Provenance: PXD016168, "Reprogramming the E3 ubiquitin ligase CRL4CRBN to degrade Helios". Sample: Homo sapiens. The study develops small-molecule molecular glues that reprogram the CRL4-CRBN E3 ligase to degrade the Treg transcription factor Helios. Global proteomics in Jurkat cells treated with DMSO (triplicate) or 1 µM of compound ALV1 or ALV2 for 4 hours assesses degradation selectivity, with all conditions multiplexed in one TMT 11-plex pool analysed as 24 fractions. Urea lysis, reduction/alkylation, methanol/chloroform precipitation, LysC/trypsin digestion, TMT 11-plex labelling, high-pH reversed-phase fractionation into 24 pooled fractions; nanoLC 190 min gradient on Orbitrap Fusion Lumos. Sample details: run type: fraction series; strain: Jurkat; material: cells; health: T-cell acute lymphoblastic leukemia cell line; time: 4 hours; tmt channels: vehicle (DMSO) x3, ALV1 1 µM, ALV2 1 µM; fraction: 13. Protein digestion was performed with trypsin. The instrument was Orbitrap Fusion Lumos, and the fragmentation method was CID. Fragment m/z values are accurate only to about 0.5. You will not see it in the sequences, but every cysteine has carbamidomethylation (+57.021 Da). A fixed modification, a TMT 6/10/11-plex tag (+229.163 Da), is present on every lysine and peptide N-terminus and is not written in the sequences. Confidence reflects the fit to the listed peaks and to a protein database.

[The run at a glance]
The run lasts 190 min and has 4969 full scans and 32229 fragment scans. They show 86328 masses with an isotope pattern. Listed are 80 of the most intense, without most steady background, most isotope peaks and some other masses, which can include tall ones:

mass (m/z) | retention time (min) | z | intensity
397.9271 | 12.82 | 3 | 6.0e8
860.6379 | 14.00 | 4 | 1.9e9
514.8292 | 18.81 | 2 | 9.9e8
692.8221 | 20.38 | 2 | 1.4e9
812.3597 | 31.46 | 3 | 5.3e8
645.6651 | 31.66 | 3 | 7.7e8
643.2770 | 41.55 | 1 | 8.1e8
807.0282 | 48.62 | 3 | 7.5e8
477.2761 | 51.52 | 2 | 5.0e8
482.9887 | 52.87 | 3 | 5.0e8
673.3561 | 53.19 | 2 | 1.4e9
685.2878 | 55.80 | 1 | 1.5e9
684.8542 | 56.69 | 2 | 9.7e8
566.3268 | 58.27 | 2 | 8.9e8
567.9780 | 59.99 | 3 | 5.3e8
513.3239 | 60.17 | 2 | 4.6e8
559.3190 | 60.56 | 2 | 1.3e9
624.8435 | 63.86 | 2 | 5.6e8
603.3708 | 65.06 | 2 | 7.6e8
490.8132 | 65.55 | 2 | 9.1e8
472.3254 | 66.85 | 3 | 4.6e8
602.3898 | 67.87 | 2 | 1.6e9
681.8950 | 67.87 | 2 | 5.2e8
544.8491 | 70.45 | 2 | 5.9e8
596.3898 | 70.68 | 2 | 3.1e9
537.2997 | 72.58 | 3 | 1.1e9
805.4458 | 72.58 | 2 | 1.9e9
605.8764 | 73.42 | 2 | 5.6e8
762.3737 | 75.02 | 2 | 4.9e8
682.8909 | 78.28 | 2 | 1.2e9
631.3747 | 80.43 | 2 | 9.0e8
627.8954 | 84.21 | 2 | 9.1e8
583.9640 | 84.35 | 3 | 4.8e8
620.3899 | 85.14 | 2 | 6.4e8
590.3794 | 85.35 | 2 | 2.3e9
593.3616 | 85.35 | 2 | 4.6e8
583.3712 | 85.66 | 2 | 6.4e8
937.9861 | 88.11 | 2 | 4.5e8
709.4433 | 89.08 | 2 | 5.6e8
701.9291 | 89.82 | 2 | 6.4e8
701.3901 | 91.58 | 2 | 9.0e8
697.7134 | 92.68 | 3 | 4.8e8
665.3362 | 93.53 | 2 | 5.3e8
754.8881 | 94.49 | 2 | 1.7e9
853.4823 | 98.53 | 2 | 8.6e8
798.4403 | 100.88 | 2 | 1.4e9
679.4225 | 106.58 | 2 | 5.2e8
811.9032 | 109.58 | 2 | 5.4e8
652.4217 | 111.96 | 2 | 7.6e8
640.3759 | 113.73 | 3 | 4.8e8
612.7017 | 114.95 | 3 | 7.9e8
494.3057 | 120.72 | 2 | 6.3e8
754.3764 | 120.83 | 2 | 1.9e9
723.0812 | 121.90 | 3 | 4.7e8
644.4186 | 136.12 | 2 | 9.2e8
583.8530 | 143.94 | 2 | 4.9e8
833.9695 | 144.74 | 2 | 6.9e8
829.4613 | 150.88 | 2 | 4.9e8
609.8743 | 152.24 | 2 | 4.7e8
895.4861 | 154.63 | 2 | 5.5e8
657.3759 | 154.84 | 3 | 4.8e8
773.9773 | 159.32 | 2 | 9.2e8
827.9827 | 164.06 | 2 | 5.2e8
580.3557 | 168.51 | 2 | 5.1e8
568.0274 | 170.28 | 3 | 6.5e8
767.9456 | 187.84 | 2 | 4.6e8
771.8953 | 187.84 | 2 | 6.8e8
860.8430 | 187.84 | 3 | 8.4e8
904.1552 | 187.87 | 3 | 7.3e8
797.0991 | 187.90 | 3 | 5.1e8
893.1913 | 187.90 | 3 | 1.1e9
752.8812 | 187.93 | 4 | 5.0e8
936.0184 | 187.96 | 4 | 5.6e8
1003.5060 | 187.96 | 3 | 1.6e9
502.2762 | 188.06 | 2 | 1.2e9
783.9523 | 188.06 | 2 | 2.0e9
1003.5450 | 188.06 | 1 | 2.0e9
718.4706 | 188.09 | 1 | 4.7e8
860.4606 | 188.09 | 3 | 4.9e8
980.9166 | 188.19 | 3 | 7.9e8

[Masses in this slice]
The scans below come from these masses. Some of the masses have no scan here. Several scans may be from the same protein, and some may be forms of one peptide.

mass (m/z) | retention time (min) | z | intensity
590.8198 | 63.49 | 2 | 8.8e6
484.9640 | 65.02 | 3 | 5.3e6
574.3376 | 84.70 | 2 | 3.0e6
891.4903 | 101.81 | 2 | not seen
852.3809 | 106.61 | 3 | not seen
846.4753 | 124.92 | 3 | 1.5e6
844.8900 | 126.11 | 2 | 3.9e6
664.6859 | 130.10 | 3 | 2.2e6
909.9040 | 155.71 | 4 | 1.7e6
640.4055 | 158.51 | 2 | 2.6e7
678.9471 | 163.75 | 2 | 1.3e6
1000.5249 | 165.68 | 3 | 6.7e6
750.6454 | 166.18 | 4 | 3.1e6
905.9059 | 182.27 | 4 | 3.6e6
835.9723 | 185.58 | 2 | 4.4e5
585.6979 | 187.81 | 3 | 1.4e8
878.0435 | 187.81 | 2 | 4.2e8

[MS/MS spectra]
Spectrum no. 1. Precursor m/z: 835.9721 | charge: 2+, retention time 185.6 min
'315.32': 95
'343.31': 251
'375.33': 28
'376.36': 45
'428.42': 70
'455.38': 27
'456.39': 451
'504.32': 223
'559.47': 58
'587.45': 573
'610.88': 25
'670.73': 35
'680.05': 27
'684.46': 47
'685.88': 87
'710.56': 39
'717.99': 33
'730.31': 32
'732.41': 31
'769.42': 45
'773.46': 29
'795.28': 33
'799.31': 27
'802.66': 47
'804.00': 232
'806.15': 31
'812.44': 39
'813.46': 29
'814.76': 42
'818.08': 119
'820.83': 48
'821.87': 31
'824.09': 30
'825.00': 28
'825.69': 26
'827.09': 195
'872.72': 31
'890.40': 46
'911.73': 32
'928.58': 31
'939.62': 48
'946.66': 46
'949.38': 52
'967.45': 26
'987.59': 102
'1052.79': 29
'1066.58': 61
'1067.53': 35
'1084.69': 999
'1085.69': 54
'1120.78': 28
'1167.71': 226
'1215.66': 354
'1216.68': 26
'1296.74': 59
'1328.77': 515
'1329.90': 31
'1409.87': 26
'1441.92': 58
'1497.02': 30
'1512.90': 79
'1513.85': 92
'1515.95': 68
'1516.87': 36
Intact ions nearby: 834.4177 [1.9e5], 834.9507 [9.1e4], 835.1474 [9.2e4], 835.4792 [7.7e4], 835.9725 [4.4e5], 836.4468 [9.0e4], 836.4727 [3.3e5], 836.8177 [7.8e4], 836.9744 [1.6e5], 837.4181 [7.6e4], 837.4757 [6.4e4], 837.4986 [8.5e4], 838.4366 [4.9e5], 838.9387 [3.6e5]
Putative IDs:
* IIMPPSALDQ[Deamidated]LSR (prob. 99%)
Source protein: Ubiquitin recognition factor in ER-associated degradation protein 1 (UFD1, Q92890)
Identified fragments: [(315.32, "a1"), (343.31, "b1"), (375.33, "y3"), (428.42, "a2"), (456.39, "b2"), (504.32, "y4"), (559.47, "a3"), (587.45, "b3"), (684.46, "b4"), (732.41, "y6"), (827.09, "precursor-18^2"), (939.62, "b7"), (987.59, "y9"), (1052.79, "b8"), (1066.58, "y10-18"), (1084.69, "y10"), (1085.69, "y10 M+1"), (1167.71, "b9"), (1215.66, "y11"), (1216.68, "y11 M+1"), (1296.74, "b10"), (1328.77, "y12"), (1329.90, "y12 M+1"), (1409.87, "b11"), (1497.02, "b12")]

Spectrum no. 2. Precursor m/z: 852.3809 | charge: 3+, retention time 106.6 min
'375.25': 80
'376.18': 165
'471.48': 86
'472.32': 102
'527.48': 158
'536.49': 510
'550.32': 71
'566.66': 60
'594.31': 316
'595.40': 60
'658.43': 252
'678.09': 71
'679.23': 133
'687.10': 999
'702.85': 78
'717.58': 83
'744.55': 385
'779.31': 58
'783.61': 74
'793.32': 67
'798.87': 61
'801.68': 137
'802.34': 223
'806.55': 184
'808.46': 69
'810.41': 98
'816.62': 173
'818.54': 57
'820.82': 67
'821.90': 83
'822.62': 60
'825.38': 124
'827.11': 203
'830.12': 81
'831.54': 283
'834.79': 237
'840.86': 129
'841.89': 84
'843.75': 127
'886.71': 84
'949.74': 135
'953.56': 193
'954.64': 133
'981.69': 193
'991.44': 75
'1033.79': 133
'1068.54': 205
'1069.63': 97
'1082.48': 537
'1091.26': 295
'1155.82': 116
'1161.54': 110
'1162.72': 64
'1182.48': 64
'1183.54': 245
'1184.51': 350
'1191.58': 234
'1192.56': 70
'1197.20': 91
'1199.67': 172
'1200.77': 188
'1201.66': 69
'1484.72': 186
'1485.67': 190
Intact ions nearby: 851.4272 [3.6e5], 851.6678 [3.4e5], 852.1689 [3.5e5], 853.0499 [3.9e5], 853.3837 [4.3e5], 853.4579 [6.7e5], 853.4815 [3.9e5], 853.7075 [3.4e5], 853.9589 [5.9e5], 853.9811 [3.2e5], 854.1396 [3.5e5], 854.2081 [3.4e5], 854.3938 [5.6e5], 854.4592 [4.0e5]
Putative IDs:
* SYNPFDDDGEDEGARPAPW[Dioxidation]R (prob. 40%)
Source protein: Synaptosomal-associated protein 29 (SNAP29, O95721), if the peptide is right
Identified fragments: [(375.25, "y2-18"), (376.18, "y2-17"), (472.32, "y3-18"), (536.49, "y9^2"), (658.43, "y5"), (678.09, "y12-18^2"), (687.10, "y12^2"), (744.55, "y13^2"), (802.34, "y14^2"), (827.11, "b13-18^2"), (949.74, "b15^2"), (953.56, "b6"), (954.64, "b6 M+1"), (981.69, "y17^2"), (1033.79, "b17^2"), (1068.54, "b7"), (1069.63, "b7 M+1"), (1183.54, "b8"), (1484.72, "b11"), (1485.67, "b11 M+1")]

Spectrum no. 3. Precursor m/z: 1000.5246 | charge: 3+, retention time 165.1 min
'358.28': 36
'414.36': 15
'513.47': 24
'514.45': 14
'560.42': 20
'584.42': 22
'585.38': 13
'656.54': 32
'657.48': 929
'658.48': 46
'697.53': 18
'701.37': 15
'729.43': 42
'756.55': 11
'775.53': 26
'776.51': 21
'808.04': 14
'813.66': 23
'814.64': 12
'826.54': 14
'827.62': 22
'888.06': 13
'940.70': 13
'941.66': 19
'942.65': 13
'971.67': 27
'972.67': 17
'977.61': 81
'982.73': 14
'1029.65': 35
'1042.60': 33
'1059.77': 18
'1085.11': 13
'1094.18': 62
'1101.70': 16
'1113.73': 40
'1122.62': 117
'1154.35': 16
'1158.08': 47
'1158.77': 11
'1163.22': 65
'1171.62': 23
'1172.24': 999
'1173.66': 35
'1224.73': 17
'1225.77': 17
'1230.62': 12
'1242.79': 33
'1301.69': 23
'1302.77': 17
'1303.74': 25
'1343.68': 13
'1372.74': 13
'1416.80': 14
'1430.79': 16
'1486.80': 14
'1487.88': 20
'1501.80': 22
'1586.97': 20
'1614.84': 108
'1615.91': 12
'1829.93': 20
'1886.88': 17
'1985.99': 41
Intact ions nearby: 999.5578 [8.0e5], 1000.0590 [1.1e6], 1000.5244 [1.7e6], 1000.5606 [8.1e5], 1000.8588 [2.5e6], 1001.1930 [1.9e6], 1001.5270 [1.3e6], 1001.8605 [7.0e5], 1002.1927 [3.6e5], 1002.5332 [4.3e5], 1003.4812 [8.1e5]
Putative IDs:
* QPSGDSGLAAETSAISQDLEGVPPSK (prob. 99%)
Source protein: B-cell CLL/lymphoma 7 protein family member A (BCL7A, Q4VC05)
Identified fragments: [(358.28, "b1"), (560.42, "y3"), (657.48, "y4"), (658.48, "y4 M+1"), (813.66, "y6"), (814.64, "y6 M+1"), (971.67, "b8"), (972.67, "b8 M+1"), (1029.65, "b19^2"), (1042.60, "b9"), (1094.18, "b20^2"), (1113.73, "b10"), (1122.62, "b21^2"), (1163.22, "b22-18^2"), (1172.24, "b22^2"), (1242.79, "b11"), (1303.74, "b25-18^2"), (1430.79, "b13"), (1501.80, "b14"), (1614.84, "b15"), (1615.91, "b15 M+1")]

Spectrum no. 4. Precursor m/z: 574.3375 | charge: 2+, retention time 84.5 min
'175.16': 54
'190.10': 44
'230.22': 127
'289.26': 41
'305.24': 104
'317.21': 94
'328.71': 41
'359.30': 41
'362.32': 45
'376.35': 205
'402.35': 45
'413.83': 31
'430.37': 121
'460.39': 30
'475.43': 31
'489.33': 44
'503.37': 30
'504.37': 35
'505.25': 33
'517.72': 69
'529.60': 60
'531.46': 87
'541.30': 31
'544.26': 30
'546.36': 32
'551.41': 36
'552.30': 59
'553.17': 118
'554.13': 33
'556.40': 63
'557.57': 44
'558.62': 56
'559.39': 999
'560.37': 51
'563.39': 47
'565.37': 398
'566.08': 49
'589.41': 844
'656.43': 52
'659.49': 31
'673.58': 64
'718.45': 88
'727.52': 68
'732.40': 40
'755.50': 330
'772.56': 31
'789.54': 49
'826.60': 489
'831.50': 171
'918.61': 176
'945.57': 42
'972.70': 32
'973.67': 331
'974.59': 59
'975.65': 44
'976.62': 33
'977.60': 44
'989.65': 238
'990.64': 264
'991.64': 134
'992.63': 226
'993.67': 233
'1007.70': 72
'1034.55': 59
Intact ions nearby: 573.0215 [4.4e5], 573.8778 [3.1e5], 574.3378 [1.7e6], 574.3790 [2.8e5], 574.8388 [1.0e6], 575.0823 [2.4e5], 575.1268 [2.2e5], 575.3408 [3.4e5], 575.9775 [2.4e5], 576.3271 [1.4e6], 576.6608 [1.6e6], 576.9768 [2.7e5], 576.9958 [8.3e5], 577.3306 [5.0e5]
Putative IDs:
* SLEPVAFR (prob. 99%)
Source protein: Coronin-7 (CORO7, P57737)
Identified fragments: [(175.16, "y1"), (289.26, "a1"), (305.24, "y2-17"), (317.21, "b1"), (376.35, "y3-17"), (402.35, "a2"), (430.37, "b2"), (531.46, "a3"), (541.30, "b3-18"), (559.39, "b3"), (560.37, "b3 M+1"), (565.37, "precursor-18^2"), (589.41, "y5"), (656.43, "b4"), (718.45, "y6"), (727.52, "a5"), (755.50, "b5"), (826.60, "b6"), (831.50, "y7"), (973.67, "b7"), (974.59, "b7 M+1")]

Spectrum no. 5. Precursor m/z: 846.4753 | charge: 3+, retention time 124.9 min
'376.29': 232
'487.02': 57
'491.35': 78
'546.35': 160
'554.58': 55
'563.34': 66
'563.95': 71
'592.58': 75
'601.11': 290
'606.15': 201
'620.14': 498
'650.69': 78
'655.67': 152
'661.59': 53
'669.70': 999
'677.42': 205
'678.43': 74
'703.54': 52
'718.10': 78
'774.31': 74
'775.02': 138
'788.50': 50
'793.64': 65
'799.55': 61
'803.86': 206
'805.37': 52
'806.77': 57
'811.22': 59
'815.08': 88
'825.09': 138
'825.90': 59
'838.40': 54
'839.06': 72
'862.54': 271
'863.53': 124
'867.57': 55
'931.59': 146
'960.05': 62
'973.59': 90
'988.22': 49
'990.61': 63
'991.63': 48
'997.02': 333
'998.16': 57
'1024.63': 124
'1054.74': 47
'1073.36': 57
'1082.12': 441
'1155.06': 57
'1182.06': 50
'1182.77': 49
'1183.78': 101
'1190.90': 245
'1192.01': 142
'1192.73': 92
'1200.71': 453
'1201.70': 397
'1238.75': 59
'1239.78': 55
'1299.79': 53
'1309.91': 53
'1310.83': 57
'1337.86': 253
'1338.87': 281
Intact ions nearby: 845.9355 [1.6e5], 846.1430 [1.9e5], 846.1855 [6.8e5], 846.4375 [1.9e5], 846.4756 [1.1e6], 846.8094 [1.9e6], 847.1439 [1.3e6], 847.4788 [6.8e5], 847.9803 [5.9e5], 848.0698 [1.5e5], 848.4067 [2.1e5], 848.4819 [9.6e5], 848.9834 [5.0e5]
Putative IDs:
* NSDRPGVLGIVPLQGQGEDK (prob. 99%)
Source protein: Coronin-7 (CORO7, P57737)
Identified fragments: [(376.29, "y1"), (491.35, "y2"), (546.35, "b3"), (563.34, "b9^2"), (601.11, "y9^2"), (620.14, "b10^2"), (669.70, "b11^2"), (677.42, "y4"), (678.43, "y4 M+1"), (718.10, "b12^2"), (788.50, "y5-17"), (799.55, "b5"), (805.37, "y5"), (862.54, "y6"), (863.53, "y6 M+1"), (973.59, "y7-17"), (990.61, "y7"), (991.63, "y7 M+1"), (997.02, "y17^2"), (1182.77, "y9-18"), (1200.71, "y9"), (1201.70, "y9 M+1"), (1238.75, "b10"), (1239.78, "b10 M+1"), (1299.79, "y10"), (1337.86, "b11")]

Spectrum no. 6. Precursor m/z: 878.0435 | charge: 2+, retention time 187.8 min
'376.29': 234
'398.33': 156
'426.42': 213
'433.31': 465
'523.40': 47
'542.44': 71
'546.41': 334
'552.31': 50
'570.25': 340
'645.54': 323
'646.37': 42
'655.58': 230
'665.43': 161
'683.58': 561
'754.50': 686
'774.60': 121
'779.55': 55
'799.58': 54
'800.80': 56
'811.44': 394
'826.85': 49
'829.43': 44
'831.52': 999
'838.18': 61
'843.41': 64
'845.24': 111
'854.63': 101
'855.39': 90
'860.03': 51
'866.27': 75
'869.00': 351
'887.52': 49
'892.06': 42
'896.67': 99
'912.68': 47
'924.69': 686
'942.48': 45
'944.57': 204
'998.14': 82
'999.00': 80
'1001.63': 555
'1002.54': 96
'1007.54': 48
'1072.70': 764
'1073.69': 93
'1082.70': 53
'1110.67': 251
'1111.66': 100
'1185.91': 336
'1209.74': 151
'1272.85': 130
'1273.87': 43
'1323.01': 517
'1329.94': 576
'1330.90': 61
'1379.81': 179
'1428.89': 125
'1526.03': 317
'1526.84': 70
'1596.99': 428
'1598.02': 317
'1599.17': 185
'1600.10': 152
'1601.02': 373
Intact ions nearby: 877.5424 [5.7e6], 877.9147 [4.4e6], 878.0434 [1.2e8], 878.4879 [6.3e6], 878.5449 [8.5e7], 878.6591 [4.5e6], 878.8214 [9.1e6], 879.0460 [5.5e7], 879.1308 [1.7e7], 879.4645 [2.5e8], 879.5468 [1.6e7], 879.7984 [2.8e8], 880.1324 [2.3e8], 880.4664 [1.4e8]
Putative IDs:
* PVGSLAGIGEVLGK (prob. 99%)
Source protein: Barrier-to-autointegration factor (BANF1, O75531)
Identified fragments: [(376.29, "y1"), (398.33, "a2"), (426.42, "b2"), (433.31, "y2"), (542.44, "a4"), (546.41, "y3"), (552.31, "b4-18"), (570.25, "b4"), (645.54, "y4"), (646.37, "y4 M+1"), (655.58, "a5"), (665.43, "b5-18 or y12^2"), (683.58, "b5"), (754.50, "b6"), (774.60, "y5"), (811.44, "b7"), (831.52, "y6"), (869.00, "precursor-18^2"), (896.67, "a8"), (924.69, "b8"), (944.57, "y7"), (1001.63, "y8"), (1002.54, "y8 M+1"), (1072.70, "y9"), (1073.69, "y9 M+1"), (1082.70, "a10"), (1110.67, "b10"), (1111.66, "b10 M+1"), (1185.91, "y10"), (1209.74, "b11"), (1272.85, "y11"), (1273.87, "y11 M+1"), (1323.01, "b12"), (1329.94, "y12"), (1330.90, "y12 M+1"), (1379.81, "b13"), (1428.89, "y13")]

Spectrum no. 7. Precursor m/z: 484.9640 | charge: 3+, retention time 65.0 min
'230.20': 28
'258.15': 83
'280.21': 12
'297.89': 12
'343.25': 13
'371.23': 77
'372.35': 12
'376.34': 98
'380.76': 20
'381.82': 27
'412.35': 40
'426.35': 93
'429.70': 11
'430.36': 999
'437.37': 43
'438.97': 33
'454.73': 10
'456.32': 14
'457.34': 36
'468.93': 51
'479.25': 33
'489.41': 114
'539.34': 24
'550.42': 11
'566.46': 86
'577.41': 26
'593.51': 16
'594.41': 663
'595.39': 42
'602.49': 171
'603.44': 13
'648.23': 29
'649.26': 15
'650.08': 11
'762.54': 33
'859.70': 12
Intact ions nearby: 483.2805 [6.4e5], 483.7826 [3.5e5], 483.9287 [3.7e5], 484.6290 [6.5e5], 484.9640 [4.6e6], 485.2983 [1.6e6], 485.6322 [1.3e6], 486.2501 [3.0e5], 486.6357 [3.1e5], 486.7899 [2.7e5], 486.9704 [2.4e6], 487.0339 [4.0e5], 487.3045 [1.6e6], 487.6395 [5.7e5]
Putative IDs:
* LNHPCIIK (prob. 99%)
Source protein: Serine/threonine-protein kinase Chk2 (CHEK2, O96017)
Identified fragments: [(371.23, "y7^3"), (376.34, "y1"), (381.82, "y4^2"), (426.35, "b5^2"), (430.36, "y5^2"), (457.34, "b2"), (479.25, "precursor-18^3"), (489.41, "y2"), (539.34, "b7^2"), (566.46, "a3"), (577.41, "b3-17"), (594.41, "b3"), (595.39, "b3 M+1"), (602.49, "y3"), (603.44, "y3 M+1"), (762.54, "y4")]

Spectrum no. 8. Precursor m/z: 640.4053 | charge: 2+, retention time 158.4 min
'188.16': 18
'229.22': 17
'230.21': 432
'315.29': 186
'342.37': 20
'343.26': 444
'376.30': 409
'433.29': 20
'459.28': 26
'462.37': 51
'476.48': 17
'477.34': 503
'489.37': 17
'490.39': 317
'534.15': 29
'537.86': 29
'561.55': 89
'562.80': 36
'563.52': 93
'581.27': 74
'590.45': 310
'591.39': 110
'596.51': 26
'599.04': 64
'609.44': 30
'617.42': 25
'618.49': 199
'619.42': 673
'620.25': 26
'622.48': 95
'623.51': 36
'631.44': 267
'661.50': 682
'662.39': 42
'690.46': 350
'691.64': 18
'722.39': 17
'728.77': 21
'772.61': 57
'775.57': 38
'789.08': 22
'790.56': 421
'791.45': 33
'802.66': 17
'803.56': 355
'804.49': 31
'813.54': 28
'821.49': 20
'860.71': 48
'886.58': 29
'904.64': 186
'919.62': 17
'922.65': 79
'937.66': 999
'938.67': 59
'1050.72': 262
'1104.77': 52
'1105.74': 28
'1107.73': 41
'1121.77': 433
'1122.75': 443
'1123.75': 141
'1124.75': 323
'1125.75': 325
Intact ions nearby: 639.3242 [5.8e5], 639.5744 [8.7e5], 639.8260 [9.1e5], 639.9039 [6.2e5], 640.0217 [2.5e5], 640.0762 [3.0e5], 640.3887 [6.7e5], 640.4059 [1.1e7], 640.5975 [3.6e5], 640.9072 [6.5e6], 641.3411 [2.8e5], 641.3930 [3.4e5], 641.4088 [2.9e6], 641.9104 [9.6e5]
Putative IDs:
* LFEALTK (prob. 99%)
Source protein: tRNA pseudouridine(38/39) synthase (PUS3, Q9BZE2)
Identified fragments: [(315.29, "a1"), (343.26, "b1"), (376.30, "y1"), (459.28, "y2-18"), (462.37, "a2"), (477.34, "y2"), (490.39, "b2"), (590.45, "y3"), (619.42, "b3"), (620.25, "b3 M+1"), (631.44, "precursor-18^2"), (661.50, "y4"), (662.39, "y4 M+1"), (690.46, "b4"), (691.64, "b4 M+1"), (772.61, "y5-18"), (775.57, "a5"), (790.56, "y5"), (791.45, "y5 M+1"), (803.56, "b5"), (804.49, "b5 M+1"), (886.58, "b6-18"), (904.64, "b6"), (919.62, "y6-18"), (937.66, "y6"), (938.67, "y6 M+1")]

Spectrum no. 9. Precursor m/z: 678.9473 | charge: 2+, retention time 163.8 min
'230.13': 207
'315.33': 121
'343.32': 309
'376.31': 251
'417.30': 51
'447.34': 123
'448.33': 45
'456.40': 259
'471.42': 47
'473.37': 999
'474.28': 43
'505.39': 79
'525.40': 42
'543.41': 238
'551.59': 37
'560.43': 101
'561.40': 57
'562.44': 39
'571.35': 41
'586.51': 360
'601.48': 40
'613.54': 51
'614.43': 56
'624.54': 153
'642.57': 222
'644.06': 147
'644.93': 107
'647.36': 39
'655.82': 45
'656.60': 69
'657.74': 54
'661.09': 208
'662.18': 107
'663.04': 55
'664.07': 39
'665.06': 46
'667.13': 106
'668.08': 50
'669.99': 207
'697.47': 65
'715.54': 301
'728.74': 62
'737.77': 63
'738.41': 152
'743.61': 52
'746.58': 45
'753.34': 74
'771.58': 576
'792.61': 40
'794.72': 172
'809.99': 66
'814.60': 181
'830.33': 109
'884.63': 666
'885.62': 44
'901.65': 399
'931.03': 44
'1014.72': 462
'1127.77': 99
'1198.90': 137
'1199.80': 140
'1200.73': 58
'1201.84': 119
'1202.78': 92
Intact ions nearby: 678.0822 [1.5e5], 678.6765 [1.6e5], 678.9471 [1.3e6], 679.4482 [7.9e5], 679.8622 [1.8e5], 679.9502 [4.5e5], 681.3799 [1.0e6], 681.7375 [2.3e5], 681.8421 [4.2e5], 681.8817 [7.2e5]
Putative IDs:
* ILSVELPK (prob. 99%)
Source protein: DNA replication complex GINS protein PSF3 (GINS3, Q9BRX5)
Identified fragments: [(315.33, "a1"), (343.32, "b1"), (376.31, "y1"), (456.40, "b2"), (473.37, "y2"), (474.28, "y2 M+1"), (525.40, "b3-18"), (543.41, "b3"), (586.51, "y3"), (624.54, "b4-18"), (642.57, "b4"), (669.99, "precursor-18^2"), (697.47, "y4-18"), (715.54, "y4"), (743.61, "a5"), (771.58, "b5"), (814.60, "y5"), (884.63, "b6"), (885.62, "b6 M+1"), (901.65, "y6"), (1014.72, "y7")]

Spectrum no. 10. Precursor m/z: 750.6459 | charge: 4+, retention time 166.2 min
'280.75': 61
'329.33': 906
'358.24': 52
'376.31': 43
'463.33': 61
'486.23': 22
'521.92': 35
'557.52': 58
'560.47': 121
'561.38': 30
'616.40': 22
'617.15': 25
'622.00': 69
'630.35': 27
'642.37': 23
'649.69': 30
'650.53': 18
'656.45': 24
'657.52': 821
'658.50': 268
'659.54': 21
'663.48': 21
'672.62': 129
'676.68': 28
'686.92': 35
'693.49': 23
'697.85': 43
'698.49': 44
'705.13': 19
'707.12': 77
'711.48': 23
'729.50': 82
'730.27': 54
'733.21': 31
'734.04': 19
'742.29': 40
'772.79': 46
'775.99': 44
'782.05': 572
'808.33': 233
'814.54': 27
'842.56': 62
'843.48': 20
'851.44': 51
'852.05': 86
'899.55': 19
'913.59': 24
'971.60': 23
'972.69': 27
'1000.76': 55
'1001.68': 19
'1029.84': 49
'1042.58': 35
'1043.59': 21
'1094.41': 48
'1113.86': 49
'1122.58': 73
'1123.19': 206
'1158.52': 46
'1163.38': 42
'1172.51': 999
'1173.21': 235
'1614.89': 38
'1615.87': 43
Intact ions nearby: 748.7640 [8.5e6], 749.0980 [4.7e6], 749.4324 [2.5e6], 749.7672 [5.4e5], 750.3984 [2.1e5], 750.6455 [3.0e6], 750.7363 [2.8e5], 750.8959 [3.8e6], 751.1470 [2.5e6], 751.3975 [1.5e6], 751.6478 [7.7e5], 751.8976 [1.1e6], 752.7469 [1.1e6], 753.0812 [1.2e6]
Same neutral mass as scan 3, at another charge. Shared peaks include that scan's b9, b15, b19^2, b20^2, b21^2, b22^2, y3 and y4.
Putative IDs:
* QPSGDSGLAAETSAISQDLEGVPPSK (prob. 90%)
Source protein: B-cell CLL/lymphoma 7 protein family member A (BCL7A, Q4VC05)
Identified fragments: [(280.75, "y3^2"), (329.33, "y4^2"), (358.24, "b1"), (376.31, "y1"), (463.33, "y2"), (560.47, "y3"), (561.38, "y3 M+1"), (657.52, "y4"), (658.50, "y4 M+1"), (672.62, "b12^2"), (693.49, "y11^2"), (707.12, "b13-18^2"), (808.33, "b15^2"), (842.56, "b16-18^2"), (851.44, "b16^2"), (971.60, "b8"), (1029.84, "b19^2"), (1042.58, "b9"), (1043.59, "b9 M+1"), (1094.41, "b20^2"), (1122.58, "b21^2"), (1172.51, "b22^2"), (1614.89, "b15"), (1615.87, "b15 M+1")]

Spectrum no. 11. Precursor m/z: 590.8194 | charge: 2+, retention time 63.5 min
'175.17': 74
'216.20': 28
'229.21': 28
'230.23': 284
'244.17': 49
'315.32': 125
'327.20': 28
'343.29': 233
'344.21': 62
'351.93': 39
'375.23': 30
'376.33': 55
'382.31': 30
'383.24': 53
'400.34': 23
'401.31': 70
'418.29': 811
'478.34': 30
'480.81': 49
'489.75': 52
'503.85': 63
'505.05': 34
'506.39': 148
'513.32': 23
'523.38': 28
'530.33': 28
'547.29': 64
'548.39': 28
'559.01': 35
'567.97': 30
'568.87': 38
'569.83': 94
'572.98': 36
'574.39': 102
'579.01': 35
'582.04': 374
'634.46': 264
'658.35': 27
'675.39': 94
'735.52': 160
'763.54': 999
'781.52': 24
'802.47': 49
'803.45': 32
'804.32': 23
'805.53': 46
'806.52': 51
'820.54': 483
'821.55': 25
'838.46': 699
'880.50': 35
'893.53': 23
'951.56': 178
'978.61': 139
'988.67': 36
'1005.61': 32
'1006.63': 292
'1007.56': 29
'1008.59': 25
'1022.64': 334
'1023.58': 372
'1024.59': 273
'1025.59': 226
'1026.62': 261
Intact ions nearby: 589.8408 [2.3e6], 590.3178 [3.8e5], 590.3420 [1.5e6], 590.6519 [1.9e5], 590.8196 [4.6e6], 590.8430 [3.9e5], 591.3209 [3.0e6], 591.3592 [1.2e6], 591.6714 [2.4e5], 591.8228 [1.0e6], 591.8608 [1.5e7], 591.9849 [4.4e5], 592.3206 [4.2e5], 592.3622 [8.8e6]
Putative IDs:
* IYQEGWR (prob. 99%)
Source protein: DNA replication complex GINS protein PSF3 (GINS3, Q9BRX5)
Identified fragments: [(175.17, "y1"), (315.32, "a1"), (343.29, "b1"), (400.34, "y3-18"), (401.31, "y3-17"), (418.29, "y3"), (478.34, "a2"), (506.39, "b2"), (530.33, "y4-17"), (547.29, "y4"), (548.39, "y4 M+1"), (582.04, "precursor-18^2"), (634.46, "b3"), (658.35, "y5-17"), (675.39, "y5"), (735.52, "a4"), (763.54, "b4"), (802.47, "b5-18"), (820.54, "b5"), (821.55, "b5 M+1"), (838.46, "y6"), (978.61, "a6"), (988.67, "b6-18"), (1006.63, "b6"), (1007.56, "b6 M+1")]

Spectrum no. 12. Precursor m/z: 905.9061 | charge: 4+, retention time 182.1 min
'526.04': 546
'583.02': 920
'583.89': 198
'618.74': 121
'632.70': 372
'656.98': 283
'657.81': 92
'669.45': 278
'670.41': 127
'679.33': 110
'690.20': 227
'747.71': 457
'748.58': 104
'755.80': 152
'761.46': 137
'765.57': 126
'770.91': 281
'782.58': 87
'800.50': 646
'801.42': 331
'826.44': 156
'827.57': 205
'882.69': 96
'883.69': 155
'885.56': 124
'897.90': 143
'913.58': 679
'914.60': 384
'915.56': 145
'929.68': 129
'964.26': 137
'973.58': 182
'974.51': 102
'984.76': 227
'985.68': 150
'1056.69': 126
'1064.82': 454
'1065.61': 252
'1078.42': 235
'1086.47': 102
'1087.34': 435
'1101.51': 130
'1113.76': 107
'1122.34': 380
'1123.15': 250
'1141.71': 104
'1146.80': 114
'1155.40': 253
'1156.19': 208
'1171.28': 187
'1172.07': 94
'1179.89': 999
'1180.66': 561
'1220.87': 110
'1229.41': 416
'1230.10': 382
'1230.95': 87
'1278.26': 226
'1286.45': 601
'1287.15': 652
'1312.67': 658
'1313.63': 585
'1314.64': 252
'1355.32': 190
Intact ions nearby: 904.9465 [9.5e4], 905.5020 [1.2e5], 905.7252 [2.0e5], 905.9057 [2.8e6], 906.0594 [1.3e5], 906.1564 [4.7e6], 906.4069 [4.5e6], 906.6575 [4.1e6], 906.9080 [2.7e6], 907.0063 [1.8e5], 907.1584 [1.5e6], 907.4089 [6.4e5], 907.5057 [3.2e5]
Putative IDs:
* YFEMIHNVDDCGFSLNHPNQFFCESQR (prob. 99%)
Source protein: DNA primase large subunit (PRIM2, P49643)
Identified fragments: [(526.04, "b6^2"), (583.02, "b7^2"), (632.70, "b8^2"), (656.98, "y10^2 or y16^3"), (669.45, "b3"), (670.41, "b3 M+1"), (679.33, "y5"), (690.20, "b9^2"), (747.71, "b10^2"), (782.58, "y12^2 or b4-18"), (800.50, "b4"), (801.42, "b4 M+1"), (826.44, "y6"), (827.57, "b11^2"), (882.69, "y14^2"), (883.69, "b20^3"), (885.56, "a5"), (913.58, "b5"), (914.60, "b5 M+1"), (929.68, "b13^2"), (973.58, "y7"), (974.51, "y7 M+1"), (984.76, "y16^2"), (1064.82, "y17^2"), (1086.47, "b16^2"), (1101.51, "y8"), (1122.34, "y18^2"), (1155.40, "b17^2"), (1179.89, "y19^2"), (1229.41, "y20^2"), (1286.45, "y21^2"), (1312.67, "y10"), (1313.63, "y10 M+1")]

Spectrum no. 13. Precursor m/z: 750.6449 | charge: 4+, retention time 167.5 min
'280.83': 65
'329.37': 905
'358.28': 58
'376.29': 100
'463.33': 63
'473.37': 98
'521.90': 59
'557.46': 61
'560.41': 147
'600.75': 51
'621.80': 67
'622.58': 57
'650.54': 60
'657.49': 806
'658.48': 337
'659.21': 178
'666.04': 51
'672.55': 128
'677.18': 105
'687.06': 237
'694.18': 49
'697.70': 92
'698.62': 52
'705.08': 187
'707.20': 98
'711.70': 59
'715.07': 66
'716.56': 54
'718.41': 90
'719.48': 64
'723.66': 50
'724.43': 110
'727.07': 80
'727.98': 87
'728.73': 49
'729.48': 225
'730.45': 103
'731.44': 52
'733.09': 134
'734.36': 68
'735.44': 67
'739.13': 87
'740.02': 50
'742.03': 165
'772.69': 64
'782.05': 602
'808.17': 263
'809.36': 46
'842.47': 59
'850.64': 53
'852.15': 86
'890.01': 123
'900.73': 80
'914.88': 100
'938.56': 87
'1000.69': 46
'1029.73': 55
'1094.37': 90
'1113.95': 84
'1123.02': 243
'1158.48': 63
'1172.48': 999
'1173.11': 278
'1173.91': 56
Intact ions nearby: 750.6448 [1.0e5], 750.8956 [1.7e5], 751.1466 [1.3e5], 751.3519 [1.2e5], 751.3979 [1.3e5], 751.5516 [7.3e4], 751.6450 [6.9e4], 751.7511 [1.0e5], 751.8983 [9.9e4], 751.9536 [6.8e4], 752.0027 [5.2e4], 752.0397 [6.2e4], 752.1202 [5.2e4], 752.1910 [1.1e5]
Same neutral mass as scan 3, at another charge, but 2 min later. The peaks in common include scan 3's b19^2, b20^2, b21^2, b22^2, y3 and y4.
Putative IDs:
* QPSGDSGLAAETSAISQDLEGVPPSK (prob. 60%)
Source protein: B-cell CLL/lymphoma 7 protein family member A (BCL7A, Q4VC05), if the peptide is right
Identified fragments: [(280.83, "y3^2"), (329.37, "y4^2"), (376.29, "y1"), (463.33, "y2"), (560.41, "y3"), (657.49, "y4"), (658.48, "y4 M+1"), (672.55, "b12^2"), (808.17, "b15^2"), (842.47, "b16-18^2"), (1029.73, "b19^2"), (1094.37, "b20^2"), (1123.02, "b21^2"), (1172.48, "b22^2")]

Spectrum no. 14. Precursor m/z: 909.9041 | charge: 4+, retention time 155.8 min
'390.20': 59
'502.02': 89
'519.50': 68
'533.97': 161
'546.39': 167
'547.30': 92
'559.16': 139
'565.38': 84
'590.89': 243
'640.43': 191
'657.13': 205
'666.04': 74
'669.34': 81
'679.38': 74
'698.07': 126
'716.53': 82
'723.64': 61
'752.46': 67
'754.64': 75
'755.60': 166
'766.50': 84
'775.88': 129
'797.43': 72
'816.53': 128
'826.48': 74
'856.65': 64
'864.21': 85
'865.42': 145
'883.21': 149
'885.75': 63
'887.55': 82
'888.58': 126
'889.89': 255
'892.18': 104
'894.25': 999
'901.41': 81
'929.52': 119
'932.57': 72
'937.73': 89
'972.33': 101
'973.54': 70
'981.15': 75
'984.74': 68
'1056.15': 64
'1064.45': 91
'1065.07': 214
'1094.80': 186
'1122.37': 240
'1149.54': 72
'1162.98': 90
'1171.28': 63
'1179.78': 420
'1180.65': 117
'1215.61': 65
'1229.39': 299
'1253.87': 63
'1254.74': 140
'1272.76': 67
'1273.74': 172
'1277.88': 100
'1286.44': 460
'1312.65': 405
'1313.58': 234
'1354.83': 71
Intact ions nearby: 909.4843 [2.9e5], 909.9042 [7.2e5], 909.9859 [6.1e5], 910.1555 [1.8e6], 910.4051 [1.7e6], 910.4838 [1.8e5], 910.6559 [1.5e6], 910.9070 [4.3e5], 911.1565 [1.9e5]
Compared with scan 12, this peptide measures about 15.99 Da heavier. The peaks in common include that scan's y5, y6, y10, y17^2, y18^2, y19^2, y20^2 and y21^2. Shifted by that mass, divided by the ion's charge: that scan's b4 to 816.53, b5 to 929.52, b6^2 to 533.97, b7^2 to 590.89, b8^2 to 640.43.
Putative IDs:
* YFEM[Oxidation]IHNVDDCGFSLNHPNQFFCESQR (prob. 99%)
Source protein: DNA primase large subunit (PRIM2, P49643)
Identified fragments: [(390.20, "y3"), (519.50, "y4"), (533.97, "b6^2"), (590.89, "b7^2"), (640.43, "b8^2"), (669.34, "b3"), (679.38, "y5"), (698.07, "b9^2"), (755.60, "b10^2"), (775.88, "b17^3"), (816.53, "b4"), (826.48, "y6"), (864.21, "b12^2"), (929.52, "b5"), (937.73, "b13^2 or b21^3"), (981.15, "b14^2"), (1064.45, "y17^2"), (1094.80, "b16^2"), (1122.37, "y18^2"), (1162.98, "b17^2"), (1179.78, "y19^2"), (1215.61, "y9"), (1229.39, "y20^2"), (1286.44, "y21^2"), (1312.65, "y10"), (1313.58, "y10 M+1"), (1354.83, "y22^2")]

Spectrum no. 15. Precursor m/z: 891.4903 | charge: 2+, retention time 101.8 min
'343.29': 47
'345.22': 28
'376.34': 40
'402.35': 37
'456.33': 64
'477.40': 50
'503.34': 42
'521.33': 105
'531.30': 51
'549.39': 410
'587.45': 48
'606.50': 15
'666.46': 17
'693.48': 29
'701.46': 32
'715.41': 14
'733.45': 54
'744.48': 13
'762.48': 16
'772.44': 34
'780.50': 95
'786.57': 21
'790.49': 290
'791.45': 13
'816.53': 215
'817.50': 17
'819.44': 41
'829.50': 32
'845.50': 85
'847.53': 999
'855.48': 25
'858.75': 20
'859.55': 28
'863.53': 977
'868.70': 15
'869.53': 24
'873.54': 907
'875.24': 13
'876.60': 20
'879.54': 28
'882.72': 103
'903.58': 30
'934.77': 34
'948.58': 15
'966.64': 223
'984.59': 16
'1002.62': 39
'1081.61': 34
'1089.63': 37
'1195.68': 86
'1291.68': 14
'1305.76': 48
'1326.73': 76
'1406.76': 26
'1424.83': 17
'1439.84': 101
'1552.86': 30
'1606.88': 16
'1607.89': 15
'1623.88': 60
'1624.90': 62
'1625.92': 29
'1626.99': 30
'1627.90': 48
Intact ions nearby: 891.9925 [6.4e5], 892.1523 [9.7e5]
Putative IDs:
* LLMNDSVSSETK (prob. 99%)
Source protein: AP-4 complex subunit epsilon-1 (AP4E1, Q9UPM8)
Identified fragments: [(343.29, "b1"), (376.34, "y1"), (456.33, "b2"), (477.40, "y2"), (587.45, "b3"), (606.50, "y3"), (693.48, "y4"), (701.46, "b4"), (762.48, "y5-18"), (780.50, "y5"), (816.53, "b5"), (817.50, "b5 M+1"), (879.54, "y6"), (882.72, "precursor-18^2"), (903.58, "b6"), (948.58, "y7-18"), (966.64, "y7"), (984.59, "b7-18"), (1002.62, "b7"), (1081.61, "y8"), (1089.63, "b8"), (1195.68, "y9"), (1305.76, "b10"), (1326.73, "y10"), (1406.76, "b11"), (1439.84, "y11")]

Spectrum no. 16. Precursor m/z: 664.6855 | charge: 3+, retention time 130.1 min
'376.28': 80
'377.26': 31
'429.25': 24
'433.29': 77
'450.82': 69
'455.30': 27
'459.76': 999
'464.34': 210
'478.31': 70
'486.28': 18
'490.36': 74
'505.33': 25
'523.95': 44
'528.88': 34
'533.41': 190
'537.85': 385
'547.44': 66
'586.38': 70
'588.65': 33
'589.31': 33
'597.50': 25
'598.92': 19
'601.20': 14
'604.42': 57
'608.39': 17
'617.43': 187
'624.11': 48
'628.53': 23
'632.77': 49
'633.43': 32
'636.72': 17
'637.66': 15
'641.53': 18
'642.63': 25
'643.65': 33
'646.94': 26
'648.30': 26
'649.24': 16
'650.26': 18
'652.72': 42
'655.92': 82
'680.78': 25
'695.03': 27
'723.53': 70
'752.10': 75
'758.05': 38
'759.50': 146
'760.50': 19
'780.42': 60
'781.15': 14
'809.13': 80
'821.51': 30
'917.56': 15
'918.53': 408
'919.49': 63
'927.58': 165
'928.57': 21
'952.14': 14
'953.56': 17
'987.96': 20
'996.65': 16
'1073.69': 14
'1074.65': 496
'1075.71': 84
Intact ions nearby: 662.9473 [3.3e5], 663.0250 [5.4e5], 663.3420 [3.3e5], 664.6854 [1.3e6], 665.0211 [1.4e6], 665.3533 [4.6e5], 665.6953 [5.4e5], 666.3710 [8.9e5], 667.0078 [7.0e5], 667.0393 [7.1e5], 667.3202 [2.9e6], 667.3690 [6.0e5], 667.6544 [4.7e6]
Putative IDs:
* FTPPSPAFPCGGGGGK (prob. 99%)
Source protein: Runt-related transcription factor 3 (RUNX3, Q13761)
Identified fragments: [(376.28, "y1"), (433.29, "y2"), (459.76, "y8^2"), (464.34, "b7^2"), (478.31, "b2"), (490.36, "y3"), (533.41, "y9^2"), (537.85, "b8^2"), (604.42, "y5"), (617.43, "y11^2"), (695.03, "b11^2"), (723.53, "b12^2"), (758.05, "y14^2"), (759.50, "b5"), (760.50, "b5 M+1"), (780.42, "b14^2"), (821.51, "y7"), (918.53, "y8"), (919.49, "y8 M+1"), (927.58, "b7"), (928.57, "b7 M+1"), (1074.65, "b8"), (1075.71, "b8 M+1")]

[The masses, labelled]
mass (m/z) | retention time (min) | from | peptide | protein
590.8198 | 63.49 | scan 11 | IYQEGWR | GINS3
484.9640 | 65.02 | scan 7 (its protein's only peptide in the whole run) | LNHPCIIK | CHEK2 (rests on one peptide)
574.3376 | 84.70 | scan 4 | SLEPVAFR | CORO7
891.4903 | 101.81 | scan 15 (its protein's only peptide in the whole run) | LLMNDSVSSETK | AP4E1 (rests on one peptide)
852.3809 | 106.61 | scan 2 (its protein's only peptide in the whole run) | SYNPFDDDGEDEGARPAPW[Dioxidation]R (only a guess) | SNAP29, if the peptide is right (rests on one peptide)
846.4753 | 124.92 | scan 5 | NSDRPGVLGIVPLQGQGEDK | CORO7
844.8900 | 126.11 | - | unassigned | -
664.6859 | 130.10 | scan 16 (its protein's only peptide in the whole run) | FTPPSPAFPCGGGGGK | RUNX3 (rests on one peptide)
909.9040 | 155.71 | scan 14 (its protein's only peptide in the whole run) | YFEM[Oxidation]IHNVDDCGFSLNHPNQFFCESQR | PRIM2 (rests on one peptide)
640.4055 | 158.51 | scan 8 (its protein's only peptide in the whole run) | LFEALTK | PUS3 (rests on one peptide)
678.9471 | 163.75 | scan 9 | ILSVELPK | GINS3
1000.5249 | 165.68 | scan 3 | QPSGDSGLAAETSAISQDLEGVPPSK | BCL7A
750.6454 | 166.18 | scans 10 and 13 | QPSGDSGLAAETSAISQDLEGVPPSK | BCL7A
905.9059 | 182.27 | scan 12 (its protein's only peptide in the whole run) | YFEMIHNVDDCGFSLNHPNQFFCESQR | PRIM2 (rests on one peptide)
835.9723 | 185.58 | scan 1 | IIMPPSALDQ[Deamidated]LSR | UFD1
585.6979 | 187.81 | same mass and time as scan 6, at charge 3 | PVGSLAGIGEVLGK | BANF1
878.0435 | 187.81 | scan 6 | PVGSLAGIGEVLGK | BANF1

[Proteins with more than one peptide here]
- Scans 4 and 5: 2 peptides of Coronin-7 (CORO7, P57737). These scans cover residues 48-67 and 807-814 of its 925 residues.
- Scans 9 and 11: 2 peptides of DNA replication complex GINS protein PSF3 (GINS3, Q9BRX5). These scans cover residues 83-97 of its 216 residues.